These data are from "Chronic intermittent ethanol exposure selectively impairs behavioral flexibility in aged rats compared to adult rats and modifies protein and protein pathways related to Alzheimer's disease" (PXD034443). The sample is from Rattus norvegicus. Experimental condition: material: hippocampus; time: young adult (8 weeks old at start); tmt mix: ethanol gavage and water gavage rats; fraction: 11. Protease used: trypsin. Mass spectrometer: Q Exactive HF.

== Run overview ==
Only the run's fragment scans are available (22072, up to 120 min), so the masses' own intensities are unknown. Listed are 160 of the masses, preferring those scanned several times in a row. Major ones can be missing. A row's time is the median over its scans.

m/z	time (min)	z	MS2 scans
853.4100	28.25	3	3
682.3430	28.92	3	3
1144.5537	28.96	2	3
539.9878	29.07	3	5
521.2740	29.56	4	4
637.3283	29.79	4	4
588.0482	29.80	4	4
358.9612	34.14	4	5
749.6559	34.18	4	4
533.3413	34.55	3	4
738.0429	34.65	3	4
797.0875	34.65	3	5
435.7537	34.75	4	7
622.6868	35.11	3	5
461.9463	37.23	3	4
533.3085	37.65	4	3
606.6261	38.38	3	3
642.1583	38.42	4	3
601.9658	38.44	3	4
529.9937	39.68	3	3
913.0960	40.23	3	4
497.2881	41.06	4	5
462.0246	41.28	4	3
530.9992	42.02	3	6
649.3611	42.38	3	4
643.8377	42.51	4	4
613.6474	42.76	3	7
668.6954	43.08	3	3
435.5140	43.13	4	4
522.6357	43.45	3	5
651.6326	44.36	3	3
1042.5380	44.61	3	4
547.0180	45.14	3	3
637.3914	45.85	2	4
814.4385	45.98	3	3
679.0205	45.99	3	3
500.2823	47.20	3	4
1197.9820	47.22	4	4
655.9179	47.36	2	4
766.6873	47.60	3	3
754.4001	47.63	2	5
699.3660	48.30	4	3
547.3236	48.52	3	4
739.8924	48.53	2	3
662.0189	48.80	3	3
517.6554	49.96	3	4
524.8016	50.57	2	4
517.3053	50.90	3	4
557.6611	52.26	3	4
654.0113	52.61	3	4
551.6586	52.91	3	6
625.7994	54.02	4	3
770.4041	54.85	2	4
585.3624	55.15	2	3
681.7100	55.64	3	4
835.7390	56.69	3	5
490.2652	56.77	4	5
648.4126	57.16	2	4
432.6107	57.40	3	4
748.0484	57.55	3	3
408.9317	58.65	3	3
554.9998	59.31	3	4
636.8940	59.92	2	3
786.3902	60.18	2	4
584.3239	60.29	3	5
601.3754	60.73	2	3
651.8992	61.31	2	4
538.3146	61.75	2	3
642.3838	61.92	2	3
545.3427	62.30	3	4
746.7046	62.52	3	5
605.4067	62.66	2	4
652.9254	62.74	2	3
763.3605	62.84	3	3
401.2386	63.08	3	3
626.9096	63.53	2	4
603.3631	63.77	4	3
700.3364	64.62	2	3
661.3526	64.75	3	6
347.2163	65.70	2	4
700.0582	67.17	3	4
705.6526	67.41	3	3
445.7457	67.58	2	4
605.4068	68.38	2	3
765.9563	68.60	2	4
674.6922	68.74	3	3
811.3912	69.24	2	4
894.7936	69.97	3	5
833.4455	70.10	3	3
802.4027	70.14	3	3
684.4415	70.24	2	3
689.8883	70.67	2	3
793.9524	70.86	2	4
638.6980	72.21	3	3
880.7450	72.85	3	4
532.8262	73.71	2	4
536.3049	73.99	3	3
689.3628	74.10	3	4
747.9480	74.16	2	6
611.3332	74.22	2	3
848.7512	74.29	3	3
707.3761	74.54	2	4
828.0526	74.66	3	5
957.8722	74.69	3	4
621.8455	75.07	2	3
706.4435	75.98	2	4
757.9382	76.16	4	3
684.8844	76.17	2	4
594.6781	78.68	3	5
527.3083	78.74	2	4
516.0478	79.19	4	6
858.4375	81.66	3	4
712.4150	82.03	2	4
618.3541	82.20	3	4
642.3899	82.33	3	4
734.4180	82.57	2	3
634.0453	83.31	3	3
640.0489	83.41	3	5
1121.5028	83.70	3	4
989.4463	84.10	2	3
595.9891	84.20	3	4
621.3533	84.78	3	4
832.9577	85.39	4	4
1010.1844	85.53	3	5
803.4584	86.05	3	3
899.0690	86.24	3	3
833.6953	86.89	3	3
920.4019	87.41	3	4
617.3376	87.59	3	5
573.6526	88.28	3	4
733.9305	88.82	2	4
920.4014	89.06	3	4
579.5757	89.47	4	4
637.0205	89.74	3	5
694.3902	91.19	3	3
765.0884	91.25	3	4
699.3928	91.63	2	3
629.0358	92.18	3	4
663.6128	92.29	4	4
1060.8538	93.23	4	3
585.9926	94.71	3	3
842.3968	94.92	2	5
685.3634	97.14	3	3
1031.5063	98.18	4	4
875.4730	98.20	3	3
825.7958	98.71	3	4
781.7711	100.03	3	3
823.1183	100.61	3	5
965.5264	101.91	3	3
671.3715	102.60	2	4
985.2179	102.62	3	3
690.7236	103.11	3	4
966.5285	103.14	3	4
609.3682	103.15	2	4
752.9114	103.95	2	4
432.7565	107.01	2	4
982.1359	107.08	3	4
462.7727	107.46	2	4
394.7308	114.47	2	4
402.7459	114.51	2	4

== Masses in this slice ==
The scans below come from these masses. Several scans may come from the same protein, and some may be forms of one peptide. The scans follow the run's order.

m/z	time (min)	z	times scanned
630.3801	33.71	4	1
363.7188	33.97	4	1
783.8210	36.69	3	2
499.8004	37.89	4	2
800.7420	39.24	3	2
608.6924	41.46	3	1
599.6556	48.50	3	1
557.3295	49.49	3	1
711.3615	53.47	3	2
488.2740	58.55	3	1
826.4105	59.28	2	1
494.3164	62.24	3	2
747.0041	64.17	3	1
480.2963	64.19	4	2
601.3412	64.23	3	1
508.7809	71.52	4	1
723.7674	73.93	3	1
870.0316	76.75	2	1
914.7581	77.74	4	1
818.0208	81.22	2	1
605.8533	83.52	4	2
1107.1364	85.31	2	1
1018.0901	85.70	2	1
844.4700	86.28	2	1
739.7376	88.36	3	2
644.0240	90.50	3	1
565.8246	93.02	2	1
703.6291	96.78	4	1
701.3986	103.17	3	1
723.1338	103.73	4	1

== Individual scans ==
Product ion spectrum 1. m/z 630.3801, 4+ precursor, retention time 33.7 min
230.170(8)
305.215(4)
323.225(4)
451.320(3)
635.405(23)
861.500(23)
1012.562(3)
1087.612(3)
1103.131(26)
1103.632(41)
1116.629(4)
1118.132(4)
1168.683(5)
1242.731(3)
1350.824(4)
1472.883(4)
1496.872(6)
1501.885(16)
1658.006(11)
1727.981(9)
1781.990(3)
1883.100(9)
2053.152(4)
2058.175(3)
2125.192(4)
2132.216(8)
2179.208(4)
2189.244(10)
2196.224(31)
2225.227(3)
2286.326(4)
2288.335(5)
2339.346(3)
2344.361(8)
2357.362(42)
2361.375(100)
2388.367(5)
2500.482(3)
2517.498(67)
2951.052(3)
Rank 1: [TMTpro]-K[TMTpro]SSQEGK[TMTpro]PEPSK[TMTpro]
Confidence: 0.90
Other possibilities: none in contention
Source protein: Succinate dehydrogenase assembly factor 4, mitochondrial (Sdhaf4, A6JJB3)
Identified fragments:
- 451.320: y1
- 635.405: y3
- 861.500: y5
- 1350.824: y7
- 1781.990: y11
- 1168.683: b5
- 1658.006: b7
- 305.215: intact tag

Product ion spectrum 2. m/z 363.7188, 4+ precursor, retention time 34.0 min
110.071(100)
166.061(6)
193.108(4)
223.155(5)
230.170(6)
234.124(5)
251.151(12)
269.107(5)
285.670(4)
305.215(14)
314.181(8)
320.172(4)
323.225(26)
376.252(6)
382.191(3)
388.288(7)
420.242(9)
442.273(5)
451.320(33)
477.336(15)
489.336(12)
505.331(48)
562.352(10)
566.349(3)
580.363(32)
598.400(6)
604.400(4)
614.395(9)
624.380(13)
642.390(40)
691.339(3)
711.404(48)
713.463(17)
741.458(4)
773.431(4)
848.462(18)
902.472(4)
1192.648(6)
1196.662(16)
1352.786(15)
Rank 1: [TMTpro]-VSLHMEK[TMTpro]
Confidence: 0.99
Other possibilities: none in contention
Source protein: Brain-enriched guanylate kinase-associated protein (Begain, O88881)
Identified fragments:
- 451.320: y1
- 580.363: y2
- 711.404: y3
- 848.462: y4
- 604.400: b3
- 741.458: b4
- 562.352: y2-H2O
- 713.463: a4
- 223.155: int(LH-CO)
- 251.151: int(LH)
- 269.107: int(HM)
- 382.191: int(LHM)
- 110.071: imm. H
- 305.215: intact tag

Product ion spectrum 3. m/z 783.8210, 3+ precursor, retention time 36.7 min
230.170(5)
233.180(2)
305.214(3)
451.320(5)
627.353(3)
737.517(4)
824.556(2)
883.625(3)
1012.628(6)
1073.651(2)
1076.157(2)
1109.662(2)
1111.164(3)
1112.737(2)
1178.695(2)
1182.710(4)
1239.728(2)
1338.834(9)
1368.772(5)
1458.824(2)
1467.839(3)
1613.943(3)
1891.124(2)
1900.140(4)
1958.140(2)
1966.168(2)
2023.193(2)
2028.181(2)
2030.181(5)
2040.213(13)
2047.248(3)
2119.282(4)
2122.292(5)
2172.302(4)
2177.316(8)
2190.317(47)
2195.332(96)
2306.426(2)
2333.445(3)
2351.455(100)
Rank 1: [TMTpro]-K[TMTpro]SSTPEEVK[TMTpro]K[TMTpro]
Confidence: 0.90
Other possibilities: none in contention
Source protein: Cofilin-1 (Cfl1, P45592)
Identified fragments:
- 451.320: y1
- 883.625: y2
- 737.517: b1
- 824.556: b2
- 1012.628: b4
- 305.214: intact tag

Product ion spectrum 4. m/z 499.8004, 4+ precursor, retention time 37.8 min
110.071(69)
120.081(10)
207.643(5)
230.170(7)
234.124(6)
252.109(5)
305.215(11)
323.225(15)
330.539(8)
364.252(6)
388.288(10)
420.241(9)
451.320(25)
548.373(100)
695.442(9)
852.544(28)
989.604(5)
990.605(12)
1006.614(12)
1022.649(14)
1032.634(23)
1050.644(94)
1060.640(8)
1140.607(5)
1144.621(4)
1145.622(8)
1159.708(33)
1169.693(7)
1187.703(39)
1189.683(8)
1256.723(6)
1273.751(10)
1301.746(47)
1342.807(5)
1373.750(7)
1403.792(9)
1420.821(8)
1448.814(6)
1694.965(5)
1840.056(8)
Rank 1: [TMTpro]-DK[TMTpro]PTHNFPK[TMTpro]
Confidence: 0.99
Other possibilities: none in contention
Source protein: 6-phosphofructo-2-kinase/fructose-2,6-bisphosphatase 2 (Pfkfb2, Q9JJH5)
Identified fragments:
- 451.320: y1
- 548.373: y2
- 695.442: y3
- 420.241: b1
- 852.544: b2
- 1050.644: b4
- 1187.703: b5
- 1301.746: b6
- 1448.814: b7
- 1032.634: b4-H2O
- 1169.693: b5-H2O
- 1022.649: a4
- 1159.708: a5
- 1273.751: a6
- 1420.821: a7
- 252.109: int(HN)
- 110.071: imm. H
- 120.081: imm. F
- 305.215: intact tag

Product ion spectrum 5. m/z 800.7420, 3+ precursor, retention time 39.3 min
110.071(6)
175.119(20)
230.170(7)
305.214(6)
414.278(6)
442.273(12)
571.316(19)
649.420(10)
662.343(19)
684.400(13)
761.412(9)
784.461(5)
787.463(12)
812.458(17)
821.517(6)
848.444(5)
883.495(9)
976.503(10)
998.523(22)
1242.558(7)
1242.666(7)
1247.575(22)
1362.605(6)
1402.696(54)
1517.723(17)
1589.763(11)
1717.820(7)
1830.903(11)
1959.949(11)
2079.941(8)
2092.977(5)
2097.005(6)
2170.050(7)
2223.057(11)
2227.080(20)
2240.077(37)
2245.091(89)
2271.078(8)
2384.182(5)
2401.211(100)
Rank 1: [TMTpro]-HELQAN[Deamidated]C[Carbamidomethyl]YEEVK[TMTpro]DR
Confidence: 0.99
Other possibilities: none in contention
Source protein: Cofilin-1 (Cfl1, P45592)
Identified fragments:
- 175.119: y1
- 821.517: y4
- 1242.666: y7
- 1402.696: y8
- 1517.723: y9
- 442.273: b1
- 571.316: b2
- 684.400: b3
- 812.458: b4
- 883.495: b5
- 998.523: b6
- 414.278: a1
- 784.461: a4
- 110.071: imm. H
- 305.214: intact tag

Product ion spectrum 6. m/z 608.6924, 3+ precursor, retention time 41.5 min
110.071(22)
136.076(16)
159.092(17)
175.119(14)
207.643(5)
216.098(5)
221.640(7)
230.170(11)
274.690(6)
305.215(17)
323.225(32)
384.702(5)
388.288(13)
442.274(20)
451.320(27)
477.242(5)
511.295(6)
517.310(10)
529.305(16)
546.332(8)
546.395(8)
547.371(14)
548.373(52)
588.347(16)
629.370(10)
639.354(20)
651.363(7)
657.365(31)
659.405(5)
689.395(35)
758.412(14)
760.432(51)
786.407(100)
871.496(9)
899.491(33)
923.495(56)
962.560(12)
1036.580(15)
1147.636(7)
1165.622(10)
Rank 1: K[TMTpro]LTGGSNWQPK[TMTpro]
Confidence: 0.45
Other possibilities: [TMTpro]-KLTGGSNWQPK[TMTpro] 0.30
The fragments leave the site open.
Source protein: Phosphatidylinositol-binding clathrin assembly protein (Picalm, O55012), if the peptide is right
Identified fragments for the first candidate:
- 451.320: y1
- 548.373: y2
- 274.690: y2²⁺
- 546.395: b2
- 962.560: b7
- 659.405: y3-NH3
- 159.092: imm. W
- 305.215: intact tag

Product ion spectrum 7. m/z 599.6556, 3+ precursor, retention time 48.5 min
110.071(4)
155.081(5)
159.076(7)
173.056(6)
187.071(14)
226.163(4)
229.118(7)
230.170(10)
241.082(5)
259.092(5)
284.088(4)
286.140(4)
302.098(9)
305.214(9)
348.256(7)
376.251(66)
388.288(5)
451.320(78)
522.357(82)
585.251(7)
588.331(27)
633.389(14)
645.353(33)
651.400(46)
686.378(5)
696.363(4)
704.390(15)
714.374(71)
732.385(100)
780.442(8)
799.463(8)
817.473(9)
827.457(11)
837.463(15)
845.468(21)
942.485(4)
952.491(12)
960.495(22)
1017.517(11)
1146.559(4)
Rank 1: [TMTpro]-APDGSLDGEEAK[TMTpro]
Confidence: 0.99
Other possibilities: none in contention
Source protein: Chloride intracellular channel protein 6 (Clic6, Q811Q2)
Identified fragments:
- 451.320: y1
- 226.163: y1²⁺
- 522.357: y2
- 651.400: y3
- 780.442: y4
- 837.463: y5
- 952.491: y6
- 376.251: b1
- 588.331: b3
- 645.353: b4
- 732.385: b5
- 845.468: b6
- 960.495: b7
- 1017.517: b8
- 1146.559: b9
- 633.389: y3-H2O
- 714.374: b5-H2O
- 827.457: b6-H2O
- 942.485: b7-H2O
- 348.256: a1
- 704.390: a5
- 817.473: a6
- 159.076: int(GE-CO)
- 173.056: int(DG)
- 187.071: int(GE)
- 229.118: int(LD)
- 241.082: int(EE-H2O)
- 259.092: int(EE)
- 284.088: int(DGE-H2O)
- 286.140: int(LDG)
- 302.098: int(DGE)
- 585.251: int(PDGSLD)
- 305.214: intact tag

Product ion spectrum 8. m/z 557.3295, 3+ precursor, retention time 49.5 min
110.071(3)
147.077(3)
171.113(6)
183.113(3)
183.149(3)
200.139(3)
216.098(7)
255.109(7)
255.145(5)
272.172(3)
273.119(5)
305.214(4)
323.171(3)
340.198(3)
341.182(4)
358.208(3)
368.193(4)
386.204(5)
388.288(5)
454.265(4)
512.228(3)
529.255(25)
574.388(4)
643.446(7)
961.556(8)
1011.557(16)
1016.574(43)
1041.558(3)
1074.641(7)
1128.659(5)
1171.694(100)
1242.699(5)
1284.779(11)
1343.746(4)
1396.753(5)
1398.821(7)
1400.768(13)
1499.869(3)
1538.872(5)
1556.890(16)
Rank 1: IGTNLPLK[TMTpro]PC[Carbamidomethyl]PR
Confidence: 0.99
Other possibilities: none in contention
Source protein: Mitochondrial fission regulator 1-like (Mtfr1l, Q5XII9)
Identified fragments:
- 272.172: y2
- 529.255: y4
- 961.556: y5
- 1074.641: y6
- 1171.694: y7
- 1284.779: y8
- 1499.869: y10
- 1556.890: y11
- 171.113: b2
- 386.204: b4
- 1398.821: b10
- 255.145: y2-NH3
- 512.228: y4-NH3
- 1538.872: y11-H2O
- 368.193: b4-H2O
- 358.208: a4
- 216.098: int(TN)
- 255.109: int(GTN-H2O)
- 273.119: int(GTN)
- 643.446: int(PLK[TMTpro])
- 305.214: intact tag

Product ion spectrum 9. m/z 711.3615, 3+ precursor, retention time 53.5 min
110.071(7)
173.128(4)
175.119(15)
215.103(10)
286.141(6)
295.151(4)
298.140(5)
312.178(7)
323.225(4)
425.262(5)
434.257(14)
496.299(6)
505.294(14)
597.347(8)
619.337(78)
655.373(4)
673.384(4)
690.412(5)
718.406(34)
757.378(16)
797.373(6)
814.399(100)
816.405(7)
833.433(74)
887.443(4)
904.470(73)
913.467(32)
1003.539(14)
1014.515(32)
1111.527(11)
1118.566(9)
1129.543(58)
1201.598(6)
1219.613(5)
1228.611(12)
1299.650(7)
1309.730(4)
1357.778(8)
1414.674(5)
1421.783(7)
Rank 1: [TMTpro]-EANVDAVDTVGC[Carbamidomethyl]TALHR
Confidence: 0.99
Other possibilities: none in contention
Source protein: Uncharacterized protein RGD1561893_predicted (RGD1561893_predicted, A6IP01)
Identified fragments:
- 175.119: y1
- 312.178: y2
- 425.262: y3
- 496.299: y4
- 597.347: y5
- 757.378: y6
- 814.399: y7
- 913.467: y8
- 1014.515: y9
- 1129.543: y10
- 1228.611: y11
- 1299.650: y12
- 1414.674: y13
- 434.257: b1
- 505.294: b2
- 619.337: b3
- 718.406: b4
- 833.433: b5
- 904.470: b6
- 1003.539: b7
- 1118.566: b8
- 1219.613: b9
- 295.151: y2-NH3
- 797.373: y7-NH3
- 1111.527: y10-H2O
- 816.405: b5-NH3
- 887.443: b6-NH3
- 1201.598: b9-H2O
- 690.412: a4
- 215.103: int(VD)
- 286.141: int(VDA)
- 110.071: imm. H

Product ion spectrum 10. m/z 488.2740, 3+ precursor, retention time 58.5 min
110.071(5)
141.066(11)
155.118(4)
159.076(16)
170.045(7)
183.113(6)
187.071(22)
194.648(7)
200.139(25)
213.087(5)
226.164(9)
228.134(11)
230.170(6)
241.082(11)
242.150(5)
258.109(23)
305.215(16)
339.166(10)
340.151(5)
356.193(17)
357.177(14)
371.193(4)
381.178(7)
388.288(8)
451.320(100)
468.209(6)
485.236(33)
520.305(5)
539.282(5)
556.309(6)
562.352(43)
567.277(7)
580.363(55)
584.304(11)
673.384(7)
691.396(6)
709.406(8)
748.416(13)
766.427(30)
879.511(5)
Rank 1: NLQEVLGEEK[TMTpro]
Confidence: 0.99
Other possibilities: none in contention
Source protein: Tyrosine--tRNA ligase, cytoplasmic (Yars1, Q4KM49)
Identified fragments:
- 451.320: y1
- 226.164: y1²⁺
- 580.363: y2
- 709.406: y3
- 766.427: y4
- 879.511: y5
- 228.134: b2
- 356.193: b3
- 485.236: b4
- 584.304: b5
- 562.352: y2-H2O
- 691.396: y3-H2O
- 748.416: y4-H2O
- 339.166: b3-NH3
- 468.209: b4-NH3
- 567.277: b5-NH3
- 200.139: a2
- 556.309: a5
- 159.076: int(GE-CO)
- 187.071: int(GE)
- 242.150: int(LQ)
- 258.109: int(QE)
- 357.177: int(QEV)
- 371.193: int(LQE)
- 305.215: intact tag

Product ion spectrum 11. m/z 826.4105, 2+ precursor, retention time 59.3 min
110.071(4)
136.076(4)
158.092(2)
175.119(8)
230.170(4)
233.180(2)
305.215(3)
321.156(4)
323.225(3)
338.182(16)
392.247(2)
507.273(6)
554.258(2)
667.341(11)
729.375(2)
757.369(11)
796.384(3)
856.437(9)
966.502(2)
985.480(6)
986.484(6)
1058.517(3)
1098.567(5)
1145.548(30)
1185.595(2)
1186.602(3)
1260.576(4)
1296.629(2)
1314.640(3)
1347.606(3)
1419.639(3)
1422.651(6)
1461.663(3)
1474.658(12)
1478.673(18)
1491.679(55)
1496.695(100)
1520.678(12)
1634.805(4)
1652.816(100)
Rank 1: [TMTpro]-SDSYVELSEYR
Confidence: 0.99
Other possibilities: none in contention
Source protein: Nuclear cap-binding protein subunit 2 (Ncbp2, B1WC40)
Identified fragments:
- 175.119: y1
- 338.182: y2
- 554.258: y4
- 667.341: y5
- 796.384: y6
- 1058.517: y8
- 1145.548: y9
- 1260.576: y10
- 392.247: b1
- 507.273: b2
- 757.369: b4
- 856.437: b5
- 985.480: b6
- 1098.567: b7
- 1185.595: b8
- 1314.640: b9
- 158.092: y1-NH3
- 321.156: y2-NH3
- 1296.629: b9-H2O
- 729.375: a4
- 136.076: imm. Y
- 305.215: intact tag
- 986.484: b6 iso1
- 1186.602: b8 iso1

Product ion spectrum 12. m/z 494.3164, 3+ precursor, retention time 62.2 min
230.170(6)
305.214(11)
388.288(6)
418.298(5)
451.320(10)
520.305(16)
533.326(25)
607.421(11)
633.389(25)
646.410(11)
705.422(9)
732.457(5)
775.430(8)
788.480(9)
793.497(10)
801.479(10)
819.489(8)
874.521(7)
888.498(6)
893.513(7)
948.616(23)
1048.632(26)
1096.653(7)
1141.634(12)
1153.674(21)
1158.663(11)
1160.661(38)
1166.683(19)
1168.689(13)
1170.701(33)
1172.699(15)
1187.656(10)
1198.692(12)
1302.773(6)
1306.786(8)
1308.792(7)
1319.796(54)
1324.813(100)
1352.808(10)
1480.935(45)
Rank 1: [TMTpro]-IDLLDRK[TMTpro]
Confidence: 0.99
Other possibilities: none in contention
Source protein: Tyrosine--tRNA ligase, cytoplasmic (Yars1, Q4KM49)
Identified fragments:
- 451.320: y1
- 607.421: y2
- 948.616: y5
- 418.298: b1
- 533.326: b2
- 646.410: b3
- 874.521: b5
- 705.422: y3-NH3
- 1480.935: parent
- 305.214: intact tag

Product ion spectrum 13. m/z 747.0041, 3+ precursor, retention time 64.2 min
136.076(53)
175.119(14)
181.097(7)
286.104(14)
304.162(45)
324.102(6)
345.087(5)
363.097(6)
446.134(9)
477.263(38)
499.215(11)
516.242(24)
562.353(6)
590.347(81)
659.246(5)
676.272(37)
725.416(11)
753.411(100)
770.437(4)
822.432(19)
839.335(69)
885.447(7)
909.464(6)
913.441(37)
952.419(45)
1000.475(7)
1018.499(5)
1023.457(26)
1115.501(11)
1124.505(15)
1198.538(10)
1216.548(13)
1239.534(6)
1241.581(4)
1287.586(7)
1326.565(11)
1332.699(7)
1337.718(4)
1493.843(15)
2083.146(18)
Rank 1: [TMTpro]-GDIYC[Carbamidomethyl]SDTALYC[Carbamidomethyl]PDER
Confidence: 0.99
Other possibilities: none in contention
Source protein: Brain-enriched guanylate kinase-associated protein (Begain, O88881)
Identified fragments:
- 175.119: y1
- 304.162: y2
- 516.242: y4
- 676.272: y5
- 839.335: y6
- 952.419: y7
- 1023.457: y8
- 1124.505: y9
- 1239.534: y10
- 1326.565: y11
- 477.263: b2
- 590.347: b3
- 753.411: b4
- 913.441: b5
- 1000.475: b6
- 1115.501: b7
- 1216.548: b8
- 1287.586: b9
- 499.215: y4-NH3
- 659.246: y5-NH3
- 1198.538: b8-H2O
- 562.353: a3
- 725.416: a4
- 885.447: a5
- 324.102: int(YC[Carbamidomethyl])
- 345.087: int(C[Carbamidomethyl]SD-H2O)
- 363.097: int(C[Carbamidomethyl]SD)
- 136.076: imm. Y

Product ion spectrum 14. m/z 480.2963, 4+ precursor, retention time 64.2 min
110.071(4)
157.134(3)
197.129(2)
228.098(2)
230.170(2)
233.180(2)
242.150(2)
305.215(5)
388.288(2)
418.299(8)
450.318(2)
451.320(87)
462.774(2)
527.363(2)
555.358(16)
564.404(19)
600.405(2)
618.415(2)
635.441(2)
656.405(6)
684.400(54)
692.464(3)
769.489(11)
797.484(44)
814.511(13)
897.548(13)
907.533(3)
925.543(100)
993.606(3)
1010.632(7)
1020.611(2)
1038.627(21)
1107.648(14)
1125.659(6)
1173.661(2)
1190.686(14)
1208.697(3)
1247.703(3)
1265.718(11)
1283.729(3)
Rank 1: [TMTpro]-LHEIQISTGAIK[TMTpro]
Confidence: 0.99
Other possibilities: none in contention
Source protein: BMP/retinoic acid-inducible neural-specific protein 1 (Brinp1, Q925T8)
Identified fragments:
- 451.320: y1
- 564.404: y2
- 635.441: y3
- 692.464: y4
- 418.299: b1
- 555.358: b2
- 684.400: b3
- 797.484: b4
- 925.543: b5
- 1038.627: b6
- 1125.659: b7
- 1283.729: b9
- 618.415: y3-NH3
- 907.533: b5-H2O
- 1020.611: b6-H2O
- 1107.648: b7-H2O
- 1208.697: b8-H2O
- 1265.718: b9-H2O
- 527.363: a2
- 656.405: a3
- 769.489: a4
- 897.548: a5
- 1010.632: a6
- 242.150: int(IQ)
- 110.071: imm. H
- 305.215: intact tag

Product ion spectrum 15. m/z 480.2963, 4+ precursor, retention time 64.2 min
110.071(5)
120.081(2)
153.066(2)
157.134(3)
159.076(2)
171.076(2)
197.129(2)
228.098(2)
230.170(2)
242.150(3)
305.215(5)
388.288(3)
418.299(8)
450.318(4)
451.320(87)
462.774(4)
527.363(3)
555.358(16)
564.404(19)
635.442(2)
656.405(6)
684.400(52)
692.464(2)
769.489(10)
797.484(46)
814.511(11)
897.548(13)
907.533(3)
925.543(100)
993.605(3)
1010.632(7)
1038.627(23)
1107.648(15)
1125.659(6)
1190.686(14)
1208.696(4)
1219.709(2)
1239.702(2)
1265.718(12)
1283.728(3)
The same precursor as scan 14 and at about the same time. Shared peaks include that scan's b5, b6, b7, b9, y1, y2, y3 and y4.
Rank 1: [TMTpro]-LHEIQISTGAIK[TMTpro]
Confidence: 0.99
Other possibilities: none in contention
Source protein: BMP/retinoic acid-inducible neural-specific protein 1 (Brinp1, Q925T8)
Identified fragments:
- 451.320: y1
- 564.404: y2
- 635.442: y3
- 692.464: y4
- 418.299: b1
- 555.358: b2
- 684.400: b3
- 797.484: b4
- 925.543: b5
- 1038.627: b6
- 1125.659: b7
- 1283.728: b9
- 907.533: b5-H2O
- 1107.648: b7-H2O
- 1208.696: b8-H2O
- 1265.718: b9-H2O
- 527.363: a2
- 656.405: a3
- 769.489: a4
- 897.548: a5
- 1010.632: a6
- 159.076: int(TG)
- 242.150: int(IQ)
- 110.071: imm. H
- 305.215: intact tag

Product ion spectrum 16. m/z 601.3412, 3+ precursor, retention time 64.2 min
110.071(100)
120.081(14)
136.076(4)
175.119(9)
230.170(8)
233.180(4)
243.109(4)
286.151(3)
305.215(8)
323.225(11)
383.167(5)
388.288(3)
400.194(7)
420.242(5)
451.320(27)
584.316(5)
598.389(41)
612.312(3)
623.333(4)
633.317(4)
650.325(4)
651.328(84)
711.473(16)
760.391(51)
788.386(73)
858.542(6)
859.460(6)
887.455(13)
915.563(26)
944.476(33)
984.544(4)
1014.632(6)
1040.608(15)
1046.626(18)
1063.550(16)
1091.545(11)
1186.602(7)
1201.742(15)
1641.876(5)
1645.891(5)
Rank 1: [TMTpro]-DSSGHVGFIFK[TMTpro]
Confidence: 0.99
Other possibilities: none in contention
Source protein: Syntenin-1 (Sdcbp, Q9JI92)
Identified fragments:
- 451.320: y1
- 598.389: y2
- 711.473: y3
- 858.542: y4
- 915.563: y5
- 1014.632: y6
- 420.242: b1
- 651.328: b4
- 788.386: b5
- 887.455: b6
- 944.476: b7
- 1091.545: b8
- 633.317: b4-H2O
- 623.333: a4
- 760.391: a5
- 859.460: a6
- 1063.550: a8
- 110.071: imm. H
- 120.081: imm. F
- 305.215: intact tag

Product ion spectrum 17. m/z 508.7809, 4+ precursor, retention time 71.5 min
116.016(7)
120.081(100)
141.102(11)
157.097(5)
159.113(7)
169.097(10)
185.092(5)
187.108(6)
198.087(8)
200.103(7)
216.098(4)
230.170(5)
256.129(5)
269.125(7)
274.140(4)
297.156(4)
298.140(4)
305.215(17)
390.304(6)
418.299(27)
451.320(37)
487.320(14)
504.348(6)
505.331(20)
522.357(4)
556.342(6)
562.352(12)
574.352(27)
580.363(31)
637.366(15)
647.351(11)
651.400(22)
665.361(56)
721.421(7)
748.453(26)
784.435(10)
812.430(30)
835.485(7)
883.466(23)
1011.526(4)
Rank 1: [TMTpro]-LSC[Carbamidomethyl]FAQSVSPAEK[TMTpro]
Confidence: 0.99
Other possibilities: none in contention
Source protein: Fascin (Fscn1, P85845)
Identified fragments:
- 451.320: y1
- 580.363: y2
- 651.400: y3
- 748.453: y4
- 835.485: y5
- 418.299: b1
- 505.331: b2
- 665.361: b3
- 812.430: b4
- 883.466: b5
- 1011.526: b6
- 562.352: y2-H2O
- 487.320: b2-H2O
- 647.351: b3-H2O
- 390.304: a1
- 637.366: a3
- 784.435: a4
- 141.102: int(PA-CO)
- 157.097: int(SP-CO)
- 159.113: int(SV-CO)
- 169.097: int(PA)
- 185.092: int(SP)
- 187.108: int(SV)
- 198.087: int(QS-H2O)
- 200.103: int(AQ)
- 216.098: int(QS)
- 256.129: int(SPA)
- 274.140: int(SVS)
- 298.140: int(PAE)
- 120.081: imm. F
- 305.215: intact tag

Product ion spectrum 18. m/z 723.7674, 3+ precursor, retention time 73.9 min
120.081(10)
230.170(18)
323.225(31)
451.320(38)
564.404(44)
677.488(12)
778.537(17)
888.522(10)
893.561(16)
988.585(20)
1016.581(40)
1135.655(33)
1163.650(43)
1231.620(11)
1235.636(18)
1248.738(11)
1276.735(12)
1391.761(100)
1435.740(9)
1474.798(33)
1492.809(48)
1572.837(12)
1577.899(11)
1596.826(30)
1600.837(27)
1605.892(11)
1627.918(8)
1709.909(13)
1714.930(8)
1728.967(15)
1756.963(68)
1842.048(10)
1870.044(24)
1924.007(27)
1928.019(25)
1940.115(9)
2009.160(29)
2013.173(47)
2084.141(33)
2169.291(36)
Rank 1: [TMTpro]-RPTTQQFIDTIIK[TMTpro]
Confidence: 0.99
Other possibilities: none in contention
Source protein: BMP/retinoic acid-inducible neural-specific protein 1 (Brinp1, Q925T8)
Identified fragments:
- 451.320: y1
- 564.404: y2
- 677.488: y3
- 778.537: y4
- 893.561: y5
- 888.522: b5
- 1016.581: b6
- 1163.650: b7
- 1276.735: b8
- 1391.761: b9
- 1492.809: b10
- 1605.892: b11
- 1474.798: b10-H2O
- 988.585: a6
- 1135.655: a7
- 1248.738: a8
- 1577.899: a11
- 2169.291: parent
- 120.081: imm. F

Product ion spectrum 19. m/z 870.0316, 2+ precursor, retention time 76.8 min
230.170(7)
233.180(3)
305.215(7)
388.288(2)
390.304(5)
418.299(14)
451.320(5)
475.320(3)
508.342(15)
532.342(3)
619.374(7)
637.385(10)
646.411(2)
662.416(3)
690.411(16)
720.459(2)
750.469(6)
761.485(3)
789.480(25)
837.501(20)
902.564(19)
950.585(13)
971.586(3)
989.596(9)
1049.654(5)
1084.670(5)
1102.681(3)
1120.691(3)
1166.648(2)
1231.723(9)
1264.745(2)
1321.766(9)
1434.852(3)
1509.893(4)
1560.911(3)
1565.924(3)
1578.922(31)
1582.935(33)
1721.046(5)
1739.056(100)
Rank 1: [TMTpro]-LGGSAVISLEGK[TMTpro]
Confidence: 0.99
Other possibilities: none in contention
Source protein: Cofilin-1 (Cfl1, P45592)
Identified fragments:
- 451.320: y1
- 508.342: y2
- 637.385: y3
- 750.469: y4
- 837.501: y5
- 950.585: y6
- 1049.654: y7
- 1120.691: y8
- 1264.745: y10
- 1321.766: y11
- 418.299: b1
- 475.320: b2
- 532.342: b3
- 619.374: b4
- 690.411: b5
- 789.480: b6
- 902.564: b7
- 989.596: b8
- 1102.681: b9
- 1231.723: b10
- 971.586: b8-H2O
- 1084.670: b9-H2O
- 390.304: a1
- 662.416: a5
- 761.485: a6
- 1739.056: parent
- 305.215: intact tag

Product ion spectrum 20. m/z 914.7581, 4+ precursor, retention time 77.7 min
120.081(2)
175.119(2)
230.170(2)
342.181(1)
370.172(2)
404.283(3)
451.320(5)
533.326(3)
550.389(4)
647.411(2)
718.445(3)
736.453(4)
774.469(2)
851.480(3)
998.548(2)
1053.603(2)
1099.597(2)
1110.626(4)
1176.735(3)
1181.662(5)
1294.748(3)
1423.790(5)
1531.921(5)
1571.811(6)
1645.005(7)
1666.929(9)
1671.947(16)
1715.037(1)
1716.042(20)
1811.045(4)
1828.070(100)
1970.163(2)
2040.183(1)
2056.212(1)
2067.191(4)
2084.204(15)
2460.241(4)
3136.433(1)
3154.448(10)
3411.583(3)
Rank 1: [TMTpro]-RK[TMTpro]PADLQNLAPGTNPPFMTFDGEVK[TMTpro]
Confidence: 0.90
Other possibilities: none in contention
Source protein: Chloride intracellular channel protein 6 (Clic6, Q811Q2)
Identified fragments:
- 451.320: y1
- 550.389: y2
- 736.453: y4
- 851.480: y5
- 998.548: y6
- 1099.597: y7
- 1571.811: y11
- 1176.735: b5
- 1531.921: b8
- 1645.005: b9
- 1716.042: b10
- 718.445: y4-H2O
- 2067.191: b14-H2O
- 342.181: int(PPF)
- 370.172: int(PGTN)
- 120.081: imm. F

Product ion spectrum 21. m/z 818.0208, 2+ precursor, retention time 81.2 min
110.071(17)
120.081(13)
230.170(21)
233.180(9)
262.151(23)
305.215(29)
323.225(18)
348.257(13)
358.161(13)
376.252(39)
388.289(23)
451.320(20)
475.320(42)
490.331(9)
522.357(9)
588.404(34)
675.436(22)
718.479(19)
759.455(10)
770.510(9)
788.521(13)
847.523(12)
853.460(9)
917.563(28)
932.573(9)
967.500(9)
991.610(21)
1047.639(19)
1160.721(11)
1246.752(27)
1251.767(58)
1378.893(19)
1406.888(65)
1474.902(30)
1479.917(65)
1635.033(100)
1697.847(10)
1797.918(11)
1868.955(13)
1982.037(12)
Rank 1: [TMTpro]-AVISLEGK[TMTpro]PL
Confidence: 0.99
Other possibilities: none in contention
Source protein: Cofilin-1 (Cfl1, P45592)
Identified fragments:
- 718.479: y4
- 847.523: y5
- 1047.639: y7
- 1160.721: y8
- 376.252: b1
- 475.320: b2
- 588.404: b3
- 675.436: b4
- 788.521: b5
- 917.563: b6
- 1406.888: b8
- 770.510: b5-H2O
- 348.257: a1
- 1378.893: a8
- 1635.033: parent
- 305.215: intact tag

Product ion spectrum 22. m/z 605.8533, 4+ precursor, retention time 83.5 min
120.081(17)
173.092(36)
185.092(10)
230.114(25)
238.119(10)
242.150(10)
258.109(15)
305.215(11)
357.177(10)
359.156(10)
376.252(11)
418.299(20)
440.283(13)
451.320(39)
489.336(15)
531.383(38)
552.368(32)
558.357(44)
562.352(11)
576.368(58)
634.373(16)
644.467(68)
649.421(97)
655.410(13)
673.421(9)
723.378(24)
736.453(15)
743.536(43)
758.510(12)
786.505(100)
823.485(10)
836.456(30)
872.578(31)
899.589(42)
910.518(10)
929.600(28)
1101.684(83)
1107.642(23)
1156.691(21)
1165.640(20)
Rank 1: [TMTpro]-ALSPLLQEVPSASSSPTK[TMTpro]
Confidence: 0.99
Other possibilities: none in contention
Source protein: Protocadherin 17 (Predicted) (Pcdh17, A6HU20)
Identified fragments:
- 451.320: y1
- 552.368: y2
- 649.421: y3
- 736.453: y4
- 823.485: y5
- 910.518: y6
- 1165.640: y9
- 376.252: b1
- 489.336: b2
- 576.368: b3
- 673.421: b4
- 786.505: b5
- 899.589: b6
- 1156.691: b8
- 558.357: b3-H2O
- 655.410: b4-H2O
- 758.510: a5
- 185.092: int(SP)
- 230.114: int(QE-CO)
- 242.150: int(LQ)
- 258.109: int(QE)
- 357.177: int(QEV)
- 359.156: int(SSSP)
- 305.215: intact tag

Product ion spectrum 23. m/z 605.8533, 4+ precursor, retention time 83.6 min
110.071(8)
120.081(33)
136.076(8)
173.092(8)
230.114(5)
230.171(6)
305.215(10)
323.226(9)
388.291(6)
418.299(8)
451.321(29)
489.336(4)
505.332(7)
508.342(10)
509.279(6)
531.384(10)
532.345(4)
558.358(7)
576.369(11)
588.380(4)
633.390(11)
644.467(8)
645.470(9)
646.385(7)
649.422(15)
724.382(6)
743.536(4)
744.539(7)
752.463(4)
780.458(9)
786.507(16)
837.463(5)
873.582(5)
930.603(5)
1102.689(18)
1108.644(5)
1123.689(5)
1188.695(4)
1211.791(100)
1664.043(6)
Same precursor as scan 22 and at about the same time. Recurring here: scan 22's b2, b3, b5, y1 and y3.
Rank 1: [TMTpro]-ALSPLLQEVPSASSSPTK[TMTpro]
Confidence: 0.90
Other possibilities: none in contention
Source protein: Protocadherin 17 (Predicted) (Pcdh17, A6HU20)
Identified fragments:
- 451.321: y1
- 649.422: y3
- 489.336: b2
- 576.369: b3
- 786.507: b5
- 558.358: b3-H2O
- 305.215: intact tag

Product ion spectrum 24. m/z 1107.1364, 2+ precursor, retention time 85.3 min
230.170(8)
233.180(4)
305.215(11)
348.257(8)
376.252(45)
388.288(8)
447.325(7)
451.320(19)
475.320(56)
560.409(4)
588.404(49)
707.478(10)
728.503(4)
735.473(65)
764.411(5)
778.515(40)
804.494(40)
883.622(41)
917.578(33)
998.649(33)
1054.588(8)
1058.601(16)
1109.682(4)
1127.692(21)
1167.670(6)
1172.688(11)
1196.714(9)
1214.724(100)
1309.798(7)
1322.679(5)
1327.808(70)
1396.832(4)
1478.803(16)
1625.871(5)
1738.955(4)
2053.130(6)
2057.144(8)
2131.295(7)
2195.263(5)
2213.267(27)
Rank 1: [TMTpro]-AVLFC[Trioxidation]LSEDK[TMTpro]K[TMTpro]
Confidence: 0.90
Other possibilities: none in contention
Source protein: Cofilin-1 (Cfl1, P45592)
Identified fragments:
- 451.320: y1
- 883.622: y2
- 998.649: y3
- 1127.692: y4
- 1214.724: y5
- 1327.808: y6
- 1478.803: y7
- 1625.871: y8
- 1738.955: y9
- 376.252: b1
- 475.320: b2
- 588.404: b3
- 735.473: b4
- 1109.682: y4-H2O
- 1196.714: y5-H2O
- 1309.798: y6-H2O
- 348.257: a1
- 447.325: a2
- 560.409: a3
- 707.478: a4
- 2213.267: parent
- 764.411: int(SEDK[TMTpro])
- 305.215: intact tag

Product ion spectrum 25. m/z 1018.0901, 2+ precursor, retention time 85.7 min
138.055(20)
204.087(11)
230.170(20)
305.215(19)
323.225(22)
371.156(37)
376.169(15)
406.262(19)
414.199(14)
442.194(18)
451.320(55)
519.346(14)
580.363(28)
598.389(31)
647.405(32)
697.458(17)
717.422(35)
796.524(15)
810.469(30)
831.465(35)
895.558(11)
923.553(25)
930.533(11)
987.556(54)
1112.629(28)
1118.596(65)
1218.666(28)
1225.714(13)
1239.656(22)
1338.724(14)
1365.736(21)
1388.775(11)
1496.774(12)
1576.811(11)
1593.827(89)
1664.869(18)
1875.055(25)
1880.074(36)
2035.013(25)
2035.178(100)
Rank 1: [TMTpro]-TLQYLGSGDVVFK[TMTpro]
Confidence: 0.99
Other possibilities: none in contention
Source protein: Small ribosomal subunit protein mS25 (Mrps25, Q4QR80)
Identified fragments:
- 451.320: y1
- 598.389: y2
- 697.458: y3
- 796.524: y4
- 1112.629: y8
- 1225.714: y9
- 1388.775: y10
- 406.262: b1
- 519.346: b2
- 647.405: b3
- 810.469: b4
- 923.553: b5
- 1239.656: b9
- 1338.724: b10
- 895.558: a5
- 2035.178: parent
- 305.215: intact tag

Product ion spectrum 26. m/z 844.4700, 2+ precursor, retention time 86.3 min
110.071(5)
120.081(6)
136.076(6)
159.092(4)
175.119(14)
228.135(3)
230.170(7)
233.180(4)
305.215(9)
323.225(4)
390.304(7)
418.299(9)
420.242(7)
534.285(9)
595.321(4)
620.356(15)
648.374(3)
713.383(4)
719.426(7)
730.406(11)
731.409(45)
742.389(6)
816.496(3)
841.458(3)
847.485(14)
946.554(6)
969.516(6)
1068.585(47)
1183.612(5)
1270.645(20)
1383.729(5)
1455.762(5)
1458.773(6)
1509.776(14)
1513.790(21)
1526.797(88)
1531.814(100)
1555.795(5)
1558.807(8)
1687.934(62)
Rank 1: [TMTpro]-ISDVQVFGYSLR
Confidence: 0.99
Other possibilities: none in contention
Source protein: BMP/retinoic acid-inducible neural-specific protein 1 (Brinp1, Q925T8)
Identified fragments:
- 175.119: y1
- 595.321: y5
- 742.389: y6
- 841.458: y7
- 969.516: y8
- 1068.585: y9
- 1183.612: y10
- 1270.645: y11
- 418.299: b1
- 620.356: b3
- 719.426: b4
- 847.485: b5
- 946.554: b6
- 390.304: a1
- 1687.934: parent
- 120.081: imm. F
- 136.076: imm. Y
- 305.215: intact tag

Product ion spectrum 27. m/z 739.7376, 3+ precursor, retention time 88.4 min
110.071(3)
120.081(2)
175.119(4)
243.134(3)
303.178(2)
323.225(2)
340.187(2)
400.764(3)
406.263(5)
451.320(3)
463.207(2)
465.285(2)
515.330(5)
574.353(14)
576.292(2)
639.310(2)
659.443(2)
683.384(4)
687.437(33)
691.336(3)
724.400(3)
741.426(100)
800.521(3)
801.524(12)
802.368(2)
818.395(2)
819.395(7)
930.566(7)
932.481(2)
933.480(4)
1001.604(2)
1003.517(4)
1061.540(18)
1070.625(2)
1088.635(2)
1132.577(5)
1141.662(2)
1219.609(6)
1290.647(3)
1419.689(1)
Rank 1: [TMTpro]-TPAILEASAGAIQNLC[Carbamidomethyl]AGR
Confidence: 0.99
Other possibilities: none in contention
Source protein: Catenin delta 1 (Ctnnd1, A0ABK0LIE1)
Identified fragments:
- 175.119: y1
- 303.178: y3
- 463.207: y4
- 576.292: y5
- 818.395: y7
- 406.263: b1
- 574.353: b3
- 687.437: b4
- 800.521: b5
- 659.443: a4

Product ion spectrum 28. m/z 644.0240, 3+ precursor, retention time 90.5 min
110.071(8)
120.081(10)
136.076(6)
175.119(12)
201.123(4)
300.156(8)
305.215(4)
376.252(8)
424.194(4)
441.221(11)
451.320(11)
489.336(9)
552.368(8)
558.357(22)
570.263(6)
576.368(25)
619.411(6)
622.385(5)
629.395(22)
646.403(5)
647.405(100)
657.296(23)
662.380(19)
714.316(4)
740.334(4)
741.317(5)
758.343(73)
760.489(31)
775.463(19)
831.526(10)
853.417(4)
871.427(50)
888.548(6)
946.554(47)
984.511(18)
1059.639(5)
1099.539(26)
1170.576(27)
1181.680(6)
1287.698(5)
Rank 1: [TMTpro]-ALSAIADLLTSEHER
Confidence: 0.99
Other possibilities: none in contention
Source protein: Catenin delta 1 (Ctnnd1, A0ABK0LIE1)
Identified fragments:
- 175.119: y1
- 441.221: y3
- 570.263: y4
- 657.296: y5
- 758.343: y6
- 871.427: y7
- 984.511: y8
- 1099.539: y9
- 1170.576: y10
- 376.252: b1
- 489.336: b2
- 576.368: b3
- 647.405: b4
- 760.489: b5
- 831.526: b6
- 946.554: b7
- 1059.639: b8
- 424.194: y3-NH3
- 740.334: y6-H2O
- 741.317: y6-NH3
- 853.417: y7-H2O
- 558.357: b3-H2O
- 629.395: b4-H2O
- 619.411: a4
- 201.123: int(LS)
- 300.156: int(IAD)
- 110.071: imm. H
- 305.215: intact tag

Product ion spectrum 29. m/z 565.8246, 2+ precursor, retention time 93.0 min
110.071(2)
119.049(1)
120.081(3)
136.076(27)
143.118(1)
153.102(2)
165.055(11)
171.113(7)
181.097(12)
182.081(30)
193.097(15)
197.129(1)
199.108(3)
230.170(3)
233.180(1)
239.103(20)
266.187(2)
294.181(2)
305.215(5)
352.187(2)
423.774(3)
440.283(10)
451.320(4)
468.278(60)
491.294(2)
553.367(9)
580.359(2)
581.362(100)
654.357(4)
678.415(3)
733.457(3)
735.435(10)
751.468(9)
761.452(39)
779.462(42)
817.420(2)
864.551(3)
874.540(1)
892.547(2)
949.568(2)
Rank 1: [TMTpro]-YLPTLGY
Confidence: 0.99
Other possibilities: none in contention
Source protein: Tyrosine--tRNA ligase, cytoplasmic (Yars1, Q4KM49)
Identified fragments:
- 182.081: y1
- 239.103: y2
- 352.187: y3
- 468.278: b1
- 581.362: b2
- 678.415: b3
- 779.462: b4
- 892.547: b5
- 949.568: b6
- 761.452: b4-H2O
- 874.540: b5-H2O
- 440.283: a1
- 553.367: a2
- 751.468: a4
- 864.551: a5
- 143.118: int(LG-CO)
- 171.113: int(LG)
- 181.097: int(PT-H2O)
- 199.108: int(PT)
- 136.076: imm. Y
- 305.215: intact tag

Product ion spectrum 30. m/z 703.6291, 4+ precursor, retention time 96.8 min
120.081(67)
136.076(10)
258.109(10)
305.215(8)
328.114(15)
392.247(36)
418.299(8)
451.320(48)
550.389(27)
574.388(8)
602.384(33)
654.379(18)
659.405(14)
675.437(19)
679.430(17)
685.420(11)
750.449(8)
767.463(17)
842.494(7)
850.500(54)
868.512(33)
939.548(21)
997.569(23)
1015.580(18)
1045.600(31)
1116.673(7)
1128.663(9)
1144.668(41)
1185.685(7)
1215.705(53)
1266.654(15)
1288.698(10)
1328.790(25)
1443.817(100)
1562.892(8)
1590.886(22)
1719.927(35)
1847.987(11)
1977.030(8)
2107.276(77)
Rank 1: [TMTpro]-TFTLTFLGSTATPDDPYEVK[TMTpro]
Confidence: 0.99
Other possibilities: none in contention
Source protein: N-acyl-aromatic-L-amino acid amidohydrolase (carboxylate-forming) (Acy3, Q5M876)
Identified fragments:
- 451.320: y1
- 550.389: y2
- 679.430: y3
- 842.494: y4
- 939.548: y5
- 1266.654: y8
- 654.379: b3
- 767.463: b4
- 868.512: b5
- 1015.580: b6
- 1128.663: b7
- 1185.685: b8
- 850.500: b5-H2O
- 997.569: b6-H2O
- 328.114: int(PDD)
- 120.081: imm. F
- 136.076: imm. Y
- 305.215: intact tag

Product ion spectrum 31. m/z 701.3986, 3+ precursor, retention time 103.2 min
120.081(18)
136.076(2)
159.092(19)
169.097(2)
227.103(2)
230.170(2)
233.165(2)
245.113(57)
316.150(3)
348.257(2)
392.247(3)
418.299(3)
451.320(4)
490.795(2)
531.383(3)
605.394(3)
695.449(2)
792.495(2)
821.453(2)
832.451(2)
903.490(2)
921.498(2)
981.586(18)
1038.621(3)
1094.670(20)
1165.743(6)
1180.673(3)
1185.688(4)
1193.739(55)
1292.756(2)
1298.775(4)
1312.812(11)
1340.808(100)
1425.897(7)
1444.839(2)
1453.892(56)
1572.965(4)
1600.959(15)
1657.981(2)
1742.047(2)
Rank 1: [TMTpro]-K[TMTpro]EDLVFIFWAPE
Confidence: 0.99
Other possibilities: none in contention
Source protein: Cofilin-1 (Cfl1, P45592)
Identified fragments:
- 245.113: y2
- 316.150: y3
- 981.586: b3
- 1094.670: b4
- 1193.739: b5
- 1340.808: b6
- 1453.892: b7
- 1600.959: b8
- 227.103: y2-H2O
- 1165.743: a5
- 1312.812: a6
- 1425.897: a7
- 1572.965: a8
- 169.097: int(AP)
- 120.081: imm. F
- 159.092: imm. W

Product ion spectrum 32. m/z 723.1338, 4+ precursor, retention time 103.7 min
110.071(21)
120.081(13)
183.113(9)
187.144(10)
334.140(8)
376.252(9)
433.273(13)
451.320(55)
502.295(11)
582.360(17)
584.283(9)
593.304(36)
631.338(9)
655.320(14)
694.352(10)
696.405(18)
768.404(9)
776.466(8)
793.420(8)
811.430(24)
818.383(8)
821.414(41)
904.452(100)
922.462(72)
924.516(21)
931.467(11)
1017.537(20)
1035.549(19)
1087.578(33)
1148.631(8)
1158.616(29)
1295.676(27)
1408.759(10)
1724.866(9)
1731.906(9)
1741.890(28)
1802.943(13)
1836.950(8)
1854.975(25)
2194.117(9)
Rank 1: [TMTpro]-AGC[Carbamidomethyl]EVTILFADLHAYLDNMK[TMTpro]
Confidence: 0.99
Other possibilities: none in contention
Source protein: Tyrosine--tRNA ligase, cytoplasmic (Yars1, Q4KM49)
Identified fragments:
- 451.320: y1
- 582.360: y2
- 696.405: y3
- 811.430: y4
- 924.516: y5
- 1087.578: y6
- 1158.616: y7
- 1408.759: y9
- 1741.890: y12
- 1854.975: y13
- 376.252: b1
- 433.273: b2
- 593.304: b3
- 821.414: b5
- 922.462: b6
- 1035.549: b7
- 1148.631: b8
- 1731.906: b13
- 1802.943: b14
- 2194.117: b17
- 793.420: y4-H2O
- 1724.866: y12-NH3
- 1836.950: y13-H2O
- 904.452: b6-H2O
- 1017.537: b7-H2O
- 334.140: int(FAD)
- 110.071: imm. H
- 120.081: imm. F

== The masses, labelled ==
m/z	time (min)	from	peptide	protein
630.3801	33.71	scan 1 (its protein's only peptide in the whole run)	[TMTpro]-K[TMTpro]SSQEGK[TMTpro]PEPSK[TMTpro]	Sdhaf4 (rests on one peptide)
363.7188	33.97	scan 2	[TMTpro]-VSLHMEK[TMTpro]	Begain
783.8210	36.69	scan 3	[TMTpro]-K[TMTpro]SSTPEEVK[TMTpro]K[TMTpro]	Cfl1
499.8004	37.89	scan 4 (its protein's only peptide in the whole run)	[TMTpro]-DK[TMTpro]PTHNFPK[TMTpro]	Pfkfb2 (rests on one peptide)
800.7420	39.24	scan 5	[TMTpro]-HELQAN[Deamidated]C[Carbamidomethyl]YEEVK[TMTpro]DR	Cfl1
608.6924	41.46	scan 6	K[TMTpro]LTGGSNWQPK[TMTpro] (only a guess)	Picalm, if the peptide is right
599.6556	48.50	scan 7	[TMTpro]-APDGSLDGEEAK[TMTpro]	Clic6
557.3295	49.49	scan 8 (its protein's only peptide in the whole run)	IGTNLPLK[TMTpro]PC[Carbamidomethyl]PR	Mtfr1l (rests on one peptide)
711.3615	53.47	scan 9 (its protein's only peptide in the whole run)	[TMTpro]-EANVDAVDTVGC[Carbamidomethyl]TALHR	Uncharacterized protein RGD1561893_predicted (A6IP01) (rests on one peptide)
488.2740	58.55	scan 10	NLQEVLGEEK[TMTpro]	Yars1
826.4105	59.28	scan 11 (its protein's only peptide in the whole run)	[TMTpro]-SDSYVELSEYR	Ncbp2 (rests on one peptide)
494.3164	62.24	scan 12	[TMTpro]-IDLLDRK[TMTpro]	Yars1
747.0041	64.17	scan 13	[TMTpro]-GDIYC[Carbamidomethyl]SDTALYC[Carbamidomethyl]PDER	Begain
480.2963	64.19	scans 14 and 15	[TMTpro]-LHEIQISTGAIK[TMTpro]	Brinp1
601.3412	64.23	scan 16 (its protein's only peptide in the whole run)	[TMTpro]-DSSGHVGFIFK[TMTpro]	Sdcbp (rests on one peptide)
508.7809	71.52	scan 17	[TMTpro]-LSC[Carbamidomethyl]FAQSVSPAEK[TMTpro]	Fscn1
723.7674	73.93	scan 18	[TMTpro]-RPTTQQFIDTIIK[TMTpro]	Brinp1
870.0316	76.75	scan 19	[TMTpro]-LGGSAVISLEGK[TMTpro]	Cfl1
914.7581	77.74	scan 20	[TMTpro]-RK[TMTpro]PADLQNLAPGTNPPFMTFDGEVK[TMTpro]	Clic6
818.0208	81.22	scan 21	[TMTpro]-AVISLEGK[TMTpro]PL	Cfl1
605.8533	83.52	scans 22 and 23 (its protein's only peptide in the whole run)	[TMTpro]-ALSPLLQEVPSASSSPTK[TMTpro]	Pcdh17 (rests on one peptide)
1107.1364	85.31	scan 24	[TMTpro]-AVLFC[Trioxidation]LSEDK[TMTpro]K[TMTpro]	Cfl1
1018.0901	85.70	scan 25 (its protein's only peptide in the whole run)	[TMTpro]-TLQYLGSGDVVFK[TMTpro]	Mrps25 (rests on one peptide)
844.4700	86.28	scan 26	[TMTpro]-ISDVQVFGYSLR	Brinp1
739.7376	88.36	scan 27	[TMTpro]-TPAILEASAGAIQNLC[Carbamidomethyl]AGR	Ctnnd1
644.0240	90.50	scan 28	[TMTpro]-ALSAIADLLTSEHER	Ctnnd1
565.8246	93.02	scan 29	[TMTpro]-YLPTLGY	Yars1
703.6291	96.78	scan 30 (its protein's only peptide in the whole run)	[TMTpro]-TFTLTFLGSTATPDDPYEVK[TMTpro]	Acy3 (rests on one peptide)
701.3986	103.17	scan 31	[TMTpro]-K[TMTpro]EDLVFIFWAPE	Cfl1
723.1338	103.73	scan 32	[TMTpro]-AGC[Carbamidomethyl]EVTILFADLHAYLDNMK[TMTpro]	Yars1

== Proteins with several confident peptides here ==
- Scans 2 and 13: 2 peptides of Brain-enriched guanylate kinase-associated protein (Begain, O88881). These scans cover residues 173-179 and 243-258 of its 611 residues.
- Scans 3, 5, 19, 21, 24 and 31: 6 peptides of Cofilin-1 (Cfl1, P45592). These scans cover residues 22-31, 35-45, 96-107, 133-146 and 153-166 of its 166 residues.
- Scans 7 and 20: 2 peptides of Chloride intracellular channel protein 6 (Clic6, Q811Q2). These scans cover residues 317-328 and 421-445 of its 612 residues.
- Scans 10, 12, 29 and 32: 4 peptides of Tyrosine--tRNA ligase, cytoplasmic (Yars1, Q4KM49). These scans cover residues 17-26, 65-84, 198-204 and 232-238 of its 528 residues.
- Scans 14, 15, 18 and 26: 3 peptides of BMP/retinoic acid-inducible neural-specific protein 1 (Brinp1, Q925T8). These scans cover residues 111-123, 182-193 and 651-662 of its 760 residues.
- Scans 27 and 28: 2 peptides of Catenin delta 1 (Ctnnd1, A0ABK0LIE1). These scans cover residues 677-695 and 711-725 of its 967 residues.